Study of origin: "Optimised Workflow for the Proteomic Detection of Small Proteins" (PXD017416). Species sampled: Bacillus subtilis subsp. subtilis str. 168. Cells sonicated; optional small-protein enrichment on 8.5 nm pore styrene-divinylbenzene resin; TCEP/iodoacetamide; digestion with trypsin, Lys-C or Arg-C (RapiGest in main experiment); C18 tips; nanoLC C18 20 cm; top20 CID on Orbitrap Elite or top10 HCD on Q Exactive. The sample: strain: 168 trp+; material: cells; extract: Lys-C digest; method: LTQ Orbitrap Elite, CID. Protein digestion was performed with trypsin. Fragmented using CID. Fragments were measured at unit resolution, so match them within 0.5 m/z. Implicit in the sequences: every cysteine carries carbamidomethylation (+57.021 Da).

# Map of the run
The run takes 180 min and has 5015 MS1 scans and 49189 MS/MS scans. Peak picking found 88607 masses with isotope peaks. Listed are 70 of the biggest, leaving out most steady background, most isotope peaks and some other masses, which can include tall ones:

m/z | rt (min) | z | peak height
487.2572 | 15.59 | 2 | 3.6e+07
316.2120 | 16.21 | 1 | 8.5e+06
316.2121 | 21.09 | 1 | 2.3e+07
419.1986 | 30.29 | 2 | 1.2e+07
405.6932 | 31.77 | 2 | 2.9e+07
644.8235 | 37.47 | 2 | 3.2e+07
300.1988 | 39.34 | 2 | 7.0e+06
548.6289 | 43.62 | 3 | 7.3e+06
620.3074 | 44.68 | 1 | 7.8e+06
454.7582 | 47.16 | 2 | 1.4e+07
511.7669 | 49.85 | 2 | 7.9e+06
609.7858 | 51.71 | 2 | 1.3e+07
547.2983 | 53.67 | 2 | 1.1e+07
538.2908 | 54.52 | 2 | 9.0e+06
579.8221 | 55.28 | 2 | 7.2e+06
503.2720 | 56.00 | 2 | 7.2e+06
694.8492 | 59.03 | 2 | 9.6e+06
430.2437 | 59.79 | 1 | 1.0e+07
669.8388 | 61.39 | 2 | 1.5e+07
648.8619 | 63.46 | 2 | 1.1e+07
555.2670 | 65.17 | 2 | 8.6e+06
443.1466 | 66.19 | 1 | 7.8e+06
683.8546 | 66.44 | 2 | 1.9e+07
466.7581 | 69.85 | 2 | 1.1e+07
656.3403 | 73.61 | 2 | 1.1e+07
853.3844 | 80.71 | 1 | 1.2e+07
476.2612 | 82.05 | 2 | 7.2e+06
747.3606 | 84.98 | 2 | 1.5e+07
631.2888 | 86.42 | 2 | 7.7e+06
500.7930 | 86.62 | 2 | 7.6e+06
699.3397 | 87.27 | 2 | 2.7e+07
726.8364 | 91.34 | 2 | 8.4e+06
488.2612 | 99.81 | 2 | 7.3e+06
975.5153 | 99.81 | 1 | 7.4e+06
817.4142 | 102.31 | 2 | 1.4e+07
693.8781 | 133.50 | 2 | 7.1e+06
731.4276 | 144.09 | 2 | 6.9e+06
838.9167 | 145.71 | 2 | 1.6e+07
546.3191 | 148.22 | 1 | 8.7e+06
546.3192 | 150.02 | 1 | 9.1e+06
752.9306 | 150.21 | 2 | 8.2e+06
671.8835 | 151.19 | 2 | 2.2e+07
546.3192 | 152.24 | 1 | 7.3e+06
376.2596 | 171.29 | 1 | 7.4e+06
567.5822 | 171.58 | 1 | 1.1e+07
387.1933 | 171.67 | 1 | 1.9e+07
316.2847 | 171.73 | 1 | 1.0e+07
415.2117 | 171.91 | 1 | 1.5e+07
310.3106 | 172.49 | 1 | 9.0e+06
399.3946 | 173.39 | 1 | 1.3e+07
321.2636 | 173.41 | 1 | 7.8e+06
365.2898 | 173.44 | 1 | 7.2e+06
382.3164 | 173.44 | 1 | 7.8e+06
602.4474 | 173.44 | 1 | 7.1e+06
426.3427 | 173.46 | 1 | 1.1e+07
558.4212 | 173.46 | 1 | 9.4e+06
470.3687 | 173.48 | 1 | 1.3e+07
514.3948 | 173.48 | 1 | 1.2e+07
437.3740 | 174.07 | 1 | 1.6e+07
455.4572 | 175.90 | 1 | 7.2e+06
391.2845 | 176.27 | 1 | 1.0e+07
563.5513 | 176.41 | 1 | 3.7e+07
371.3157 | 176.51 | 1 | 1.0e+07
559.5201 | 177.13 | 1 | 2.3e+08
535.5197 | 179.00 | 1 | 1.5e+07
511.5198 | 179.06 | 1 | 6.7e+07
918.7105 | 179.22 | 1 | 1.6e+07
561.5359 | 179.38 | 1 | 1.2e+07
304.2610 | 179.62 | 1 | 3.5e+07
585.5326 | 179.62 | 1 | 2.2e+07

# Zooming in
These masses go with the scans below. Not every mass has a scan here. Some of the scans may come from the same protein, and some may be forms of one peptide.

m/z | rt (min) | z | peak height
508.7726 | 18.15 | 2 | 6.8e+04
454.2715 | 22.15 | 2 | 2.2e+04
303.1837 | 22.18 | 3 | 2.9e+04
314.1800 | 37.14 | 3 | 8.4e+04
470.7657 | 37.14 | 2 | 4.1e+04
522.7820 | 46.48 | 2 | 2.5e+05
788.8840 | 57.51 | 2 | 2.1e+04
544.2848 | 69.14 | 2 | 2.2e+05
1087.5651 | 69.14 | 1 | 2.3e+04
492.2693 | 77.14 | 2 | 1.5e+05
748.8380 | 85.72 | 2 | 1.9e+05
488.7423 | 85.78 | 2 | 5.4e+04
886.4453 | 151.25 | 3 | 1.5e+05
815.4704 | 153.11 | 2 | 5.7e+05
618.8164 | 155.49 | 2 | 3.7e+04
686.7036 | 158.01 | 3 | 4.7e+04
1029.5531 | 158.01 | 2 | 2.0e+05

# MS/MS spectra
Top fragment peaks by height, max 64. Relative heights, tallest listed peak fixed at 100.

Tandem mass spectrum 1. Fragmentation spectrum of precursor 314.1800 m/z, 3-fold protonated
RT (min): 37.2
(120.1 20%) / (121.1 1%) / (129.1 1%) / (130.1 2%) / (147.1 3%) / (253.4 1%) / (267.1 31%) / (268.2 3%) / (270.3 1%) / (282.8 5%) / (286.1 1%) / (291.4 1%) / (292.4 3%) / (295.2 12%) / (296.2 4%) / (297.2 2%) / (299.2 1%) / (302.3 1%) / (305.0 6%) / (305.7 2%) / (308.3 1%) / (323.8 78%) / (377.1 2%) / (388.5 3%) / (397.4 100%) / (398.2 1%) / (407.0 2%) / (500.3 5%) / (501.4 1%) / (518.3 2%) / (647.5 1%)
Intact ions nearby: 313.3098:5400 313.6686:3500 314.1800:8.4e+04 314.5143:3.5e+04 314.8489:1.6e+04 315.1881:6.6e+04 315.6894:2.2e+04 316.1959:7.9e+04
Marked peaks: 397.4 is y6++ | 323.8 is y5++ | 267.1 is a2 or y4++ | 120.1 is imm F | 295.2 is b2 | 282.8 is b4++ | 147.1 is y1 | 130.1 is y1-NH3
Sequence: FFIRTEK (99%)
Protein: Uncharacterized protein YvlB (yvlB, O34628)

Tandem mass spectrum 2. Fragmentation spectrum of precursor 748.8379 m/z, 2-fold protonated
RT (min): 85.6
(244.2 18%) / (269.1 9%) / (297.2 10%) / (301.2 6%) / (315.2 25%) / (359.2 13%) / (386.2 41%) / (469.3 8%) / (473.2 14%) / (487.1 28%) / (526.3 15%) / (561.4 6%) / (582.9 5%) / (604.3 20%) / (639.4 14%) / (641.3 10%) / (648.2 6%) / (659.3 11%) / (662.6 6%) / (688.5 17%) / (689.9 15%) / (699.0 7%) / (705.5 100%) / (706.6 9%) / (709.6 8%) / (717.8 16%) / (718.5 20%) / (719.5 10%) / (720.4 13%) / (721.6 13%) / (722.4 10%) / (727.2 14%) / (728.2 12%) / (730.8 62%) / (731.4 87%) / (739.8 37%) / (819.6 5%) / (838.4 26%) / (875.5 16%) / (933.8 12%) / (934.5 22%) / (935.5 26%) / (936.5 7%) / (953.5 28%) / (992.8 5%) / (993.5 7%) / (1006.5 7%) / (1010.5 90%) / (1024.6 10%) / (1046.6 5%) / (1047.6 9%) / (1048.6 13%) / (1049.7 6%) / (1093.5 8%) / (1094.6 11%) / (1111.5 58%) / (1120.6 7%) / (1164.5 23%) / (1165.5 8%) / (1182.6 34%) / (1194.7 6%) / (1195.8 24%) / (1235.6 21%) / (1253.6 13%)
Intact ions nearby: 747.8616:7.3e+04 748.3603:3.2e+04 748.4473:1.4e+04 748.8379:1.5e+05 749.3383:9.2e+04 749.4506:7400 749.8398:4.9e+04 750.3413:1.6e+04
Marked peaks: 1010.5 is y9 | 1111.5 is y10 | 386.2 is b4 | 739.8 is p-H2O++ | 1182.6 is y11 | 953.5 is y8 | 487.1 is b5 | 838.4 is y7 | 315.2 is b3 | 1164.5 is y11-H2O | 1235.6 is b12-H2O | 604.3 is y5 | 244.2 is y2 | 875.5 is b9-H2O | 526.3 is b6-H2O | 473.2 is y4 | 359.2 is y3 | 1253.6 is b12 | 659.3 is b7 | 1024.6 is b10 | 641.3 is b7-H2O | 297.2 is b3-H2O | 469.3 is b5-H2O | 1093.5 is y10-H2O | 1120.6 is b11-H2O | 699.0 is y13++ | 993.5 is y9-NH3 | 1006.5 is b10-H2O | 582.9 is y11-H2O++
Sequence: [Carbamyl]-GTIATGDSFMNDPK (85%)
Protein: 5'-methylthioadenosine/S-adenosylhomocysteine nucleosidase (mtnN, O32028)

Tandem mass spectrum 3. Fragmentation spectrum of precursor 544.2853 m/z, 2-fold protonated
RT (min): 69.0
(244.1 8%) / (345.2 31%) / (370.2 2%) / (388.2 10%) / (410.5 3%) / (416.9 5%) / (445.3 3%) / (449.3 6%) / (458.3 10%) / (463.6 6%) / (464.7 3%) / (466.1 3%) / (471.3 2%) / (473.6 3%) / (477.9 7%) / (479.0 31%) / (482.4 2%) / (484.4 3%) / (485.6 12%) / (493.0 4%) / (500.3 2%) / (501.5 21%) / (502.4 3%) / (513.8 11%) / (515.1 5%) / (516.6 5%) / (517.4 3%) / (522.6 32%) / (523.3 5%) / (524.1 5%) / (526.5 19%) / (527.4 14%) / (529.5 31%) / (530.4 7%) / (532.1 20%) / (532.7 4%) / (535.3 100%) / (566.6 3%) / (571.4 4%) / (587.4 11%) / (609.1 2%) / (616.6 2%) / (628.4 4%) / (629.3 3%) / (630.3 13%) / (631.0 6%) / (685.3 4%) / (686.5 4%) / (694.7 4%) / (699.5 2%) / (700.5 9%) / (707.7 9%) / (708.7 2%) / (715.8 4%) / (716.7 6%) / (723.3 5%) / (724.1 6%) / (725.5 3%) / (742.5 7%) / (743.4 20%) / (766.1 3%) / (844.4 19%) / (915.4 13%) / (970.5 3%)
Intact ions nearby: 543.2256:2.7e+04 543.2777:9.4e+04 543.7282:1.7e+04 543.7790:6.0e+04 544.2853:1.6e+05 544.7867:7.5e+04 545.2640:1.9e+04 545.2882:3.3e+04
Marked peaks: 535.3 is p-H2O++ | 345.2 is y3 | 743.4 is b6 | 844.4 is b7 | 630.3 is b5 | 915.4 is y8 | 587.4 is y5 | 458.3 is y4 | 388.2 is b3 | 700.5 is y6 | 244.1 is y2 | 370.2 is b3-H2O
Sequence: [Carbamyl]-ESQLELTPK (90%)
Protein: Alkaline phosphatase synthesis transcriptional regulatory protein PhoP (phoP, P13792)

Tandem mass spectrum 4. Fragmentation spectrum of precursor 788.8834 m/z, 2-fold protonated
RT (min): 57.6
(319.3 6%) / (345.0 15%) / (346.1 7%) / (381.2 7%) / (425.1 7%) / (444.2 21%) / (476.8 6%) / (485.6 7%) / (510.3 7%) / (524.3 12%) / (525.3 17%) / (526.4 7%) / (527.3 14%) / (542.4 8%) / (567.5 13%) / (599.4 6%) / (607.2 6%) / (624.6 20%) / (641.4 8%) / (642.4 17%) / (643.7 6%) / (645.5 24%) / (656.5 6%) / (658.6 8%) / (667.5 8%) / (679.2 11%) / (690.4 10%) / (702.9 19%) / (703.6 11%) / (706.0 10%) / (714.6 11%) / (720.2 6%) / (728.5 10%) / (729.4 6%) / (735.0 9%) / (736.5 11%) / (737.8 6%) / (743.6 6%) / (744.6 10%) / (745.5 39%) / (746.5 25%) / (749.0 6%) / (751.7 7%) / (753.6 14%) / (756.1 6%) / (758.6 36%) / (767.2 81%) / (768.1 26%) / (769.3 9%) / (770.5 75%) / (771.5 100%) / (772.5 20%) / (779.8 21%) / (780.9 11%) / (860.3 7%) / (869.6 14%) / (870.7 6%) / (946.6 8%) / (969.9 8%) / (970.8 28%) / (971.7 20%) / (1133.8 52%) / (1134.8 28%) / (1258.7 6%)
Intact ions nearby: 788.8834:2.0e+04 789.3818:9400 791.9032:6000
Marked peaks: 770.5 is y7 | 1133.8 is y10 | 970.8 is y9 | 1134.8 is y10 isotope | 645.5 is y12++ | 444.2 is b4 | 779.8 is p-H2O++ | 971.7 is y9 isotope | 702.9 is y13++ | 642.4 is y6 | 345.0 is b3 | 869.6 is y8 | 753.6 is y7-NH3 | 567.5 is y10++ | 690.4 is b6-H2O | 1258.7 is b11 | 319.3 is y3 | 607.2 is b5 | 870.7 is y8 isotope
Sequence: [Carbamyl]-EDGVYTVQSHVTAK (90%)
Protein: Uncharacterized protein YtkA (ytkA, P40768)

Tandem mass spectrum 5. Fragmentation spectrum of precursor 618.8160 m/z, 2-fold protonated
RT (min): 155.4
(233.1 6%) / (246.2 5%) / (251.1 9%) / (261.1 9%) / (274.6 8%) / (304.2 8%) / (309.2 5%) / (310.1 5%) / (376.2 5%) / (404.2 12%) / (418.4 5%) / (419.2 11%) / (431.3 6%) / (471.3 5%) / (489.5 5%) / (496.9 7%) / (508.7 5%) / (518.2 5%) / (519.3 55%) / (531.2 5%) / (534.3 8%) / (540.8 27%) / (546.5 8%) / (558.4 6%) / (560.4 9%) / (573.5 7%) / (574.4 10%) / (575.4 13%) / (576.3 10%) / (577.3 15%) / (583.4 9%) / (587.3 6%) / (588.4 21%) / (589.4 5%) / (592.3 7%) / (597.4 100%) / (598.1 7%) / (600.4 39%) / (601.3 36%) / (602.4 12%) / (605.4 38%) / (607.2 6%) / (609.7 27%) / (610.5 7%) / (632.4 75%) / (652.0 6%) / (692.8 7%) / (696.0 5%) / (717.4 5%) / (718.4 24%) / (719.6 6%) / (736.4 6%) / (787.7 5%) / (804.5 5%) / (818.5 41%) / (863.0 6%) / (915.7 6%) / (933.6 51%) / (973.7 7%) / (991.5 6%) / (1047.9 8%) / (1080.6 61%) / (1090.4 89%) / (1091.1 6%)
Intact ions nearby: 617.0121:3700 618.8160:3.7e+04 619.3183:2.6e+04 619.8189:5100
Marked peaks: 1090.4 is b9 | 632.4 is y6 | 1080.6 is y9 | 519.3 is y5 | 933.6 is y8 | 818.5 is y7 | 605.4 is b4 | 609.7 is p-H2O++ | 540.8 is y9++ | 718.4 is b5 | 577.3 is a4 | 404.2 is y4 | 419.2 is b3 | 304.2 is b2 | 587.3 is b4-H2O | 991.5 is b8 | 719.6 is b5 isotope | 246.2 is y2
Sequence: [Carbamyl]-LFDWIDSAVK (85%)
Protein: Uncharacterized protein YvlB (yvlB, O34628)

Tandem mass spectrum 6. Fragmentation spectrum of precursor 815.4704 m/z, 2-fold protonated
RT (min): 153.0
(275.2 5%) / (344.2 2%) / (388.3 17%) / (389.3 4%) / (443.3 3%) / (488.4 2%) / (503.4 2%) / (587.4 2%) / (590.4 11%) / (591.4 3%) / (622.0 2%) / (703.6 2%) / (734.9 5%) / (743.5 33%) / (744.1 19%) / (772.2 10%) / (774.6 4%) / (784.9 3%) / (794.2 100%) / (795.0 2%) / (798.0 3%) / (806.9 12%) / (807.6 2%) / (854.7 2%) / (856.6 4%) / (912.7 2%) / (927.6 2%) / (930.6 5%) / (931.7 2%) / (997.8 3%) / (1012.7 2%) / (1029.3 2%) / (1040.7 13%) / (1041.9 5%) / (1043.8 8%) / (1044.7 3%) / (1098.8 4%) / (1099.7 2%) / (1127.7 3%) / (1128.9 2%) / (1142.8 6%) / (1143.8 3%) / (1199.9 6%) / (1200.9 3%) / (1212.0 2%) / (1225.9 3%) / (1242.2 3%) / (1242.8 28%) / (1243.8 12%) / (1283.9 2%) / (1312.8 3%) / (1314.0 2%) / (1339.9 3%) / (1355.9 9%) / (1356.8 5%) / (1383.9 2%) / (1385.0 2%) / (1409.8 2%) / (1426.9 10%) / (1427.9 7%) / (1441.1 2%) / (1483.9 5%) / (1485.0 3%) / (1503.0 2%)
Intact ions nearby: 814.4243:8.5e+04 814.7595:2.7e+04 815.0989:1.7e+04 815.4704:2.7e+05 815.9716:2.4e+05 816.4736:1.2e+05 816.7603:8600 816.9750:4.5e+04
Marked peaks: 743.5 is y14++ | 1242.8 is b11 | 388.3 is y4 | 1040.7 is b9 | 806.9 is p-H2O++ | 1243.8 is b11 isotope | 590.4 is y6 | 1426.9 is b13 | 1355.9 is b12 | 1043.8 is y10 | 1427.9 is b13 isotope | 1142.8 is y11 | 275.2 is y3 | 930.6 is y9 | 1041.9 is b9 isotope | 1356.8 is b12 isotope | 1483.9 is b14 | 774.6 is y8 | 389.3 is b3 | 856.6 is b7 | 1127.7 is b10 | 1225.9 is b11-NH3 | 1044.7 is y10 isotope | 1485.0 is b14 isotope | 591.4 is y6 isotope | 1143.8 is y11 isotope | 703.6 is y7 | 488.4 is b4 | 1012.7 is a9 | 931.7 is y9 isotope | 927.6 is b8 | 503.4 is y5 | 1128.9 is b10 isotope | 587.4 is b5 | 912.7 is y9-H2O
Sequence: [Carbamyl]-TPFVVIRALSDIAGK (90%)
Protein: 5'-methylthioadenosine/S-adenosylhomocysteine nucleosidase (mtnN, O32028)

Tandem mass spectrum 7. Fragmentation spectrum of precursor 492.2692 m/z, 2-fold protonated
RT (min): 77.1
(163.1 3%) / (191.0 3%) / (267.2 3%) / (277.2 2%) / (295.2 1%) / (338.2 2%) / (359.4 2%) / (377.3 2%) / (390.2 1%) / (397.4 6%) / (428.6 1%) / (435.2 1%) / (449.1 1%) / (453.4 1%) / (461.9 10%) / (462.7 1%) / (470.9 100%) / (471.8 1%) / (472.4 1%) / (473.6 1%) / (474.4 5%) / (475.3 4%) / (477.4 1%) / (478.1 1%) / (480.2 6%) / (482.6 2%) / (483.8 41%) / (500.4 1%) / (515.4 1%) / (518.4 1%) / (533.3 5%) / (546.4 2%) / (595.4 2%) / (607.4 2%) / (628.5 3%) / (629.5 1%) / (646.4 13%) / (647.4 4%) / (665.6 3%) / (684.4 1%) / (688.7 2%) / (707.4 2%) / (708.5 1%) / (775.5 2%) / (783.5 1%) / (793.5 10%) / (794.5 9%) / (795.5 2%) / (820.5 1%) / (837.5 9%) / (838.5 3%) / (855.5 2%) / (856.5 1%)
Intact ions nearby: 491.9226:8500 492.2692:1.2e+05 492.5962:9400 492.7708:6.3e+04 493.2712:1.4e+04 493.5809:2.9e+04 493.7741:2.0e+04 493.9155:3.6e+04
Marked peaks: 646.4 is y5 | 793.5 is y6 | 837.5 is b6 | 397.4 is y6++ | 533.3 is y4 | 647.4 is y5 isotope | 838.5 is b6 isotope | 163.1 is a1 | 191.0 is b1 | 267.2 is y4++ | 628.5 is y5-H2O | 377.3 is y3 | 338.2 is b2 | 607.4 is b4 | 629.5 is y5-H2O isotope
Sequence: [Carbamyl]-FFIRTEK (85%)
Protein: Uncharacterized protein YvlB (yvlB, O34628)

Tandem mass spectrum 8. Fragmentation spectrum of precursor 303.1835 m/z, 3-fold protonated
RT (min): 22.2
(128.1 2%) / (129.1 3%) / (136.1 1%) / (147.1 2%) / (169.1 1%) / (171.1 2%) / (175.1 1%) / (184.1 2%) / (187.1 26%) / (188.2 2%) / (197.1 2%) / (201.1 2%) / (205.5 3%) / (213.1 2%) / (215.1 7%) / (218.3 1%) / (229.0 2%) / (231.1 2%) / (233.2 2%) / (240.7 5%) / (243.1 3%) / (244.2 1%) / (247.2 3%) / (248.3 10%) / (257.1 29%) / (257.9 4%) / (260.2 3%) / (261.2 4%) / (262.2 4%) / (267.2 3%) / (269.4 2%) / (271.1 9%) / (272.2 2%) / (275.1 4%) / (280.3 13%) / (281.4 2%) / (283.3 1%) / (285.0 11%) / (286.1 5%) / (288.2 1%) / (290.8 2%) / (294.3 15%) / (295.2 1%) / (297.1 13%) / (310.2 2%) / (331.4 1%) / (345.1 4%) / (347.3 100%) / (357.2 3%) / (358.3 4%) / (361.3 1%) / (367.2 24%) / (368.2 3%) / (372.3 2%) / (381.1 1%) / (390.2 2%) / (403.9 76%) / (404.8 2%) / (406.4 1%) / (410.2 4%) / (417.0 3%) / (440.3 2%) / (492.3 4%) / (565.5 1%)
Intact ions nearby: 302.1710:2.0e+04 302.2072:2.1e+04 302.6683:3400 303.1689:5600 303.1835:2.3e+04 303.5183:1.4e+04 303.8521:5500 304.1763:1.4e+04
Marked peaks: 347.3 is y6++ | 403.9 is y7++ | 187.1 is a2 | 367.2 is y3 | 297.1 is p-H2O+++ | 271.1 is b5++ | 215.1 is b2 | 240.7 is y4++ | 368.2 is y3 isotope
Sequence: TIRGLGYK (99%)
Protein: Alkaline phosphatase synthesis transcriptional regulatory protein PhoP (phoP, P13792)

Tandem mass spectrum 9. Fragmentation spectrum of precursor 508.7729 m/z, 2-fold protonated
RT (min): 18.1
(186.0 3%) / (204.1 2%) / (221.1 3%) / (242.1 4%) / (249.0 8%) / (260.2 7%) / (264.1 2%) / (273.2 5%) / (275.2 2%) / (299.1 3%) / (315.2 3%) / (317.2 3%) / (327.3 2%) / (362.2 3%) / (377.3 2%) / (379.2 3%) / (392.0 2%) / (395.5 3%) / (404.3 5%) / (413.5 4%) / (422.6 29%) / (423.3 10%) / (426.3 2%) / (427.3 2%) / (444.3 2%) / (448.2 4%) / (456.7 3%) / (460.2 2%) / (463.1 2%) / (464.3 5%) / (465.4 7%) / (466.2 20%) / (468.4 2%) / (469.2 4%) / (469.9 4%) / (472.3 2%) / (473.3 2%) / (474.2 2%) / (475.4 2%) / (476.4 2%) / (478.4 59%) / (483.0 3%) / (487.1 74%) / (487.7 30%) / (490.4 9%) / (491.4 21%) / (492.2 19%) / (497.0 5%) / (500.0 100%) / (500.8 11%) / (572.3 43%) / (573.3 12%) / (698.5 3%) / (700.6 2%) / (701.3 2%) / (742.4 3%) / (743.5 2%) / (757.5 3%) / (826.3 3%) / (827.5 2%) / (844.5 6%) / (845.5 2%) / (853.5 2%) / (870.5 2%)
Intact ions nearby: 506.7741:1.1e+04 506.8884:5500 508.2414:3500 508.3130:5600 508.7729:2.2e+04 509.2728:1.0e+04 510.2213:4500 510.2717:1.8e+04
Marked peaks: 500.0 is p-H2O++ | 572.3 is y6 | 422.6 is y9++ | 573.3 is y6 isotope | 260.2 is b2 | 844.5 is y9 | 242.1 is b2-H2O | 757.5 is y8 | 742.4 is b7 | 317.2 is b3 | 299.1 is b3-H2O | 853.5 is b9-NH3 | 845.5 is y9 isotope | 475.4 is y5 | 870.5 is b9 | 275.2 is y3 | 700.6 is y7
Sequence: [Carbamyl]-ESGKPSLGAK (85%)
Protein: Uncharacterized protein YvlB (yvlB, O34628)

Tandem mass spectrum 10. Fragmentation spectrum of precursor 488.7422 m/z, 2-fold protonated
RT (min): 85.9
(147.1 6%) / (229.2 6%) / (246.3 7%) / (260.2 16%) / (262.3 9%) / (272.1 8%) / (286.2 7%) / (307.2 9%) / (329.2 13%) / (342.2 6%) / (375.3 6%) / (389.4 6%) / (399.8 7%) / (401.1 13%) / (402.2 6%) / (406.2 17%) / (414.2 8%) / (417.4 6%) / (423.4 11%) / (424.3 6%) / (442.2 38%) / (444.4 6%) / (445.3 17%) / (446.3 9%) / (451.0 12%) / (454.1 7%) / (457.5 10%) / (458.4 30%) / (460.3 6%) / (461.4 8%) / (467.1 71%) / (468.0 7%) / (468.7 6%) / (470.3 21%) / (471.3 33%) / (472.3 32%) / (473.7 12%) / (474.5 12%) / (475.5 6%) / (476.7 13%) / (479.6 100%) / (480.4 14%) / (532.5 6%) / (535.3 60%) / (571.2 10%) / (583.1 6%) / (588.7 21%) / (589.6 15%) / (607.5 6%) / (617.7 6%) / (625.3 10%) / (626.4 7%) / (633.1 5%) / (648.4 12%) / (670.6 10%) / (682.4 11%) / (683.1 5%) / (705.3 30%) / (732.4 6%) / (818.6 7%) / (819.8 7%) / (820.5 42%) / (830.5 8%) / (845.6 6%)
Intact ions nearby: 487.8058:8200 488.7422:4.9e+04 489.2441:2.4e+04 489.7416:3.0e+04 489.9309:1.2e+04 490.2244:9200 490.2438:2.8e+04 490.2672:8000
Marked peaks: 479.6 is p-H2O++ | 535.3 is y4 | 820.5 is y7 | 442.2 is b4 | 705.3 is y6 | 406.2 is y3 | 329.2 is b3 | 648.4 is y5 | 571.2 is b5 | 307.2 is y2 | 414.2 is a4 | 830.5 is b7 | 272.1 is b2 | 147.1 is y1
Sequence: [Carbamyl]-LDGIEVCK (90%)
Protein: Alkaline phosphatase synthesis transcriptional regulatory protein PhoP (phoP, P13792)

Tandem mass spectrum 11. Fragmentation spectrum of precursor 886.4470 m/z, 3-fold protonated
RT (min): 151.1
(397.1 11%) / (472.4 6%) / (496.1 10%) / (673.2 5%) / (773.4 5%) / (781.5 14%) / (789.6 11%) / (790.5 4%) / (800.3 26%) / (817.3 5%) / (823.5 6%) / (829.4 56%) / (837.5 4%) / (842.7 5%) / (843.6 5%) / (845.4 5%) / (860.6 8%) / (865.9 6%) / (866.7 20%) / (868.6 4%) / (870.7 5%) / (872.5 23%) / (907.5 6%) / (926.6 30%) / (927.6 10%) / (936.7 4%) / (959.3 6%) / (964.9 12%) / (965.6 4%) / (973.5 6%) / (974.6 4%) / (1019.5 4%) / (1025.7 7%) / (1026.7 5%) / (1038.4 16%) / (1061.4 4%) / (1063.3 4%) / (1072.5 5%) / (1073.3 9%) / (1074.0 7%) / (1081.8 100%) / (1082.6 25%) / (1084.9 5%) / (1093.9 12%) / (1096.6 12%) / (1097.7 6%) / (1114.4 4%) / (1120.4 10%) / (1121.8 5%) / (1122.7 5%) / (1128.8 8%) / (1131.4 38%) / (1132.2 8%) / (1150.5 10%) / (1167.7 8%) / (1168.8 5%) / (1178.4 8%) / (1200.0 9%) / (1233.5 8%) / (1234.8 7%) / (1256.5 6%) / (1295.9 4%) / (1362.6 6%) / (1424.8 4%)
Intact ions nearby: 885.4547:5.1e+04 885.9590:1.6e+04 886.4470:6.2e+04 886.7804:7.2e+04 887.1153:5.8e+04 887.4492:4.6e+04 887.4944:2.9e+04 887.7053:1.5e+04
Marked peaks: 1081.8 is y19++ | 829.4 is y22+++ | 1131.4 is y20++ | 926.6 is y8 | 800.3 is y21+++ or b21+++ | 866.7 is b15++ | 1038.4 is y18++ | 781.5 is b13++ | 1096.6 is y10 | 1093.9 is b19++ | 964.9 is y17++ | 789.6 is y7 | 397.1 is b3 | 927.6 is y8 isotope | 496.1 is b4 | 1150.5 is b20++ | 1120.4 is b9 | 1200.0 is y21++ or b21++ | 1167.7 is y11 | 1233.5 is b10 | 1025.7 is y9 | 472.4 is y4 | 1097.7 is y10 isotope | 1362.6 is b11 | 973.5 is b8 | 1168.8 is y11 isotope | 1026.7 is y9 isotope | 845.4 is b7 | 974.6 is b8 isotope | 790.5 is y7 isotope | 1424.8 is y13
Sequence: [Carbamyl]-ESHVSFDQFLEQAAVHSTELVLK (80%)
Protein: 5'-methylthioadenosine/S-adenosylhomocysteine nucleosidase (mtnN, O32028), if the peptide is right

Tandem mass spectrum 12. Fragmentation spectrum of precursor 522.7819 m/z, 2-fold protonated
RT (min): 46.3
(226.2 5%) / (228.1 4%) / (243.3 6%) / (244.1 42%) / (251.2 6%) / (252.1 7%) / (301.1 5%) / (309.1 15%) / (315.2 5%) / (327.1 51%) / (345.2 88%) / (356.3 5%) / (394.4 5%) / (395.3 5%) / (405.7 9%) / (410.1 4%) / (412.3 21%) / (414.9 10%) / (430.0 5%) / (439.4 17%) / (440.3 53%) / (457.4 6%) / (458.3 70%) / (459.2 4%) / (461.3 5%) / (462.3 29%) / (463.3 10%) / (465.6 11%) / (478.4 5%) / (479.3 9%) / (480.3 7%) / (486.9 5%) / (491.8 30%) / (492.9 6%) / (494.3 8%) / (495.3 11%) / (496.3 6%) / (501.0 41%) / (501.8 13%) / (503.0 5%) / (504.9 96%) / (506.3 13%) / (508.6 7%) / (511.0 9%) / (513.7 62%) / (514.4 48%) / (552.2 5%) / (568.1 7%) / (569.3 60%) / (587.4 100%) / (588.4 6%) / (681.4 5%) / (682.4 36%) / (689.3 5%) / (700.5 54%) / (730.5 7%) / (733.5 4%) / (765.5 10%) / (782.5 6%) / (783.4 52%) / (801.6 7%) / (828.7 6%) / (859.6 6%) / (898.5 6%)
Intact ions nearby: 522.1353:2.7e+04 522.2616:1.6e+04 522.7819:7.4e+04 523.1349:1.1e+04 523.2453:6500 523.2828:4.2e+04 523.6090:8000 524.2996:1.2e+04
Against scan 3, this peptide measures about 43.01 Da lighter. Shared peaks include that scan's y2, y5 and y6. Moved by the same mass: scan 3's b7 to 801.6.
Marked peaks: 587.4 is y5 | 345.2 is b3 or y3 | 458.3 is y4 or b4 | 513.7 is p-H2O++ | 569.3 is b5-H2O | 700.5 is y6 | 440.3 is b4-H2O | 783.4 is b7-H2O | 327.1 is b3-H2O | 244.1 is y2 | 682.4 is b6-H2O | 414.9 is y7++ | 801.6 is b7 | 588.4 is y5 isotope | 828.7 is y7 | 226.2 is y2-H2O
Sequence: ESQLELTPK (99%)
Protein: Alkaline phosphatase synthesis transcriptional regulatory protein PhoP (phoP, P13792)

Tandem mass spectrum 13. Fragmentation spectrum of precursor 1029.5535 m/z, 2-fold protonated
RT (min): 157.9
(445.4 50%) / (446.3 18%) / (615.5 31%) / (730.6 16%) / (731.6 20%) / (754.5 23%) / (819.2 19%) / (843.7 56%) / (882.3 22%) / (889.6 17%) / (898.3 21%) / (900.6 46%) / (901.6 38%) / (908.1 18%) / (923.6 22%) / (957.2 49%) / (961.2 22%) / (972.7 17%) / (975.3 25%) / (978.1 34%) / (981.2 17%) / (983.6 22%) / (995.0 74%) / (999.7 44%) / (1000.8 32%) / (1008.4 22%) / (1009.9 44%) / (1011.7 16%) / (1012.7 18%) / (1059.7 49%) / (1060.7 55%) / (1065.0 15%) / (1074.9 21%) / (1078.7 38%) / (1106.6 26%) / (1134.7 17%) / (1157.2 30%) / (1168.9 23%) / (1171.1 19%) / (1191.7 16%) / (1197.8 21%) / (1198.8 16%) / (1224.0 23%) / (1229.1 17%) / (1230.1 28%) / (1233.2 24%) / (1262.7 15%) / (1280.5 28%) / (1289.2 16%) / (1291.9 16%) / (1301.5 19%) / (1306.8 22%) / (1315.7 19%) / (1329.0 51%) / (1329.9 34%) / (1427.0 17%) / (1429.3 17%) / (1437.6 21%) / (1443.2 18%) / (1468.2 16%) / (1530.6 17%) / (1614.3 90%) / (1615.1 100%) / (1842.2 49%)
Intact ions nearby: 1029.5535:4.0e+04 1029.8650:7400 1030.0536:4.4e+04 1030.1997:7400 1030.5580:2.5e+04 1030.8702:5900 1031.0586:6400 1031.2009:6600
Marked peaks: 843.7 is y8 | 1329.0 is b12 | 445.4 is y4 | 1059.7 is y10 | 900.6 is b8 | 999.7 is b9 | 1329.9 is b12 isotope | 1000.8 is b9 isotope | 615.5 is y6 | 1197.8 is b11-H2O | 446.3 is y4 isotope | 972.7 is y9 | 730.6 is y7 | 1198.8 is b11-H2O isotope
Sequence: [Carbamyl]-LISITEEAVSELDGIQVAK (25%)
Protein: 5'-methylthioadenosine/S-adenosylhomocysteine nucleosidase (mtnN, O32028), if the peptide is right

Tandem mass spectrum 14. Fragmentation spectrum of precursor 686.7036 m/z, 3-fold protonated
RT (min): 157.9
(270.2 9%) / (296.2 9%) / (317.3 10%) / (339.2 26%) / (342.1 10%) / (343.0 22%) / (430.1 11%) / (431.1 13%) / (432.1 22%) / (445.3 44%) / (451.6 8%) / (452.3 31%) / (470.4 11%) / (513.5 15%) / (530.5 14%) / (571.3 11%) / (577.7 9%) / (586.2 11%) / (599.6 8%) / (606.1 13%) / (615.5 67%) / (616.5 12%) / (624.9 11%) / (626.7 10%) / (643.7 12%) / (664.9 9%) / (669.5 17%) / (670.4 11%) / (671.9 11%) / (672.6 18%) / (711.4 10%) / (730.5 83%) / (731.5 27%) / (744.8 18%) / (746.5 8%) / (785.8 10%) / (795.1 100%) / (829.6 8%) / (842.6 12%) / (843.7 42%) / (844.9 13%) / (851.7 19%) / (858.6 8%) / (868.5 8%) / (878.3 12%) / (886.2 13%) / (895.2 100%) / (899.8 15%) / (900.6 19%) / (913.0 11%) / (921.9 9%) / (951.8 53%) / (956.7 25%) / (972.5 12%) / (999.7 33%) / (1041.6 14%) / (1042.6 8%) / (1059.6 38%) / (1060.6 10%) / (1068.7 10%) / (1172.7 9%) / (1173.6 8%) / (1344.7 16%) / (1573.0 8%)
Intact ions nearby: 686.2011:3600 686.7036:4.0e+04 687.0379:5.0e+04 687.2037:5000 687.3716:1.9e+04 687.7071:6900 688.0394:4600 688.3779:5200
Marked peaks: 895.2 is y17++ | 795.1 is y15++ | 730.5 is y7 | 615.5 is y6 | 951.8 is y18++ | 445.3 is y4 | 843.7 is y8 | 1059.6 is y10 | 999.7 is b9 | 452.3 is b4-H2O | 731.5 is y7 isotope | 339.2 is b3-H2O | 956.7 is b18++ | 851.7 is y16++ | 900.6 is b8 | 744.8 is y14++ | 530.5 is y10++ | 1041.6 is y10-H2O | 886.2 is y17-H2O++ | 972.5 is y9 | 616.5 is y6 isotope | 842.6 is y16-H2O++ | 571.3 is b5 | 470.4 is b4 | 1060.6 is y10 isotope | 317.3 is y3 | 1068.7 is b10-H2O | 270.2 is b2 | 664.9 is b12++ | 829.6 is b7 | 599.6 is b11-H2O++
Sequence: [Carbamyl]-LISITEEAVSELDGIQVAK (75%)
Protein: 5'-methylthioadenosine/S-adenosylhomocysteine nucleosidase (mtnN, O32028), if the peptide is right

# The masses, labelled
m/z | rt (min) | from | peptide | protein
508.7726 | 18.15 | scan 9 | [Carbamyl]-ESGKPSLGAK | yvlB
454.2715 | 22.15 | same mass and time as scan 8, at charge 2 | TIRGLGYK | phoP
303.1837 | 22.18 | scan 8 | TIRGLGYK | phoP
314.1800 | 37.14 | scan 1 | FFIRTEK | yvlB
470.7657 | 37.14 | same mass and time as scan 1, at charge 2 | FFIRTEK | yvlB
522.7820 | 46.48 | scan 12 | ESQLELTPK | phoP
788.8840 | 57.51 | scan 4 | [Carbamyl]-EDGVYTVQSHVTAK | ytkA
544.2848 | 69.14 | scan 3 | [Carbamyl]-ESQLELTPK | phoP
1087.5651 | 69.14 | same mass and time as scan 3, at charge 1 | [Carbamyl]-ESQLELTPK | phoP
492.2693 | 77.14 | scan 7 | [Carbamyl]-FFIRTEK | yvlB
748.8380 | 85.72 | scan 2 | [Carbamyl]-GTIATGDSFMNDPK | mtnN
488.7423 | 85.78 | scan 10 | [Carbamyl]-LDGIEVCK | phoP
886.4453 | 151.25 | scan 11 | [Carbamyl]-ESHVSFDQFLEQAAVHSTELVLK (uncertain) | mtnN, if the peptide is right
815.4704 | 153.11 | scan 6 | [Carbamyl]-TPFVVIRALSDIAGK | mtnN
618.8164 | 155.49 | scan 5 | [Carbamyl]-LFDWIDSAVK | yvlB
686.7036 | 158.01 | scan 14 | [Carbamyl]-LISITEEAVSELDGIQVAK (uncertain) | mtnN, if the peptide is right
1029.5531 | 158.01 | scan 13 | [Carbamyl]-LISITEEAVSELDGIQVAK (only a guess) | mtnN, if the peptide is right

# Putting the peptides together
- Scans 1, 5, 7 and 9: 3 peptides of Uncharacterized protein YvlB (yvlB, O34628). These scans cover residues 60-79 and 163-169 of its 365 residues.
- Scans 2 and 6: 2 peptides of 5'-methylthioadenosine/S-adenosylhomocysteine nucleosidase (mtnN, O32028). These scans cover residues 144-157 and 188-202 of its 231 residues. Scans 11, 13 and 14 may belong here too.
- Scans 3, 8, 10 and 12: 3 peptides of Alkaline phosphatase synthesis transcriptional regulatory protein PhoP (phoP, P13792). These scans cover residues 59-66, 157-165 and 225-232 of its 240 residues.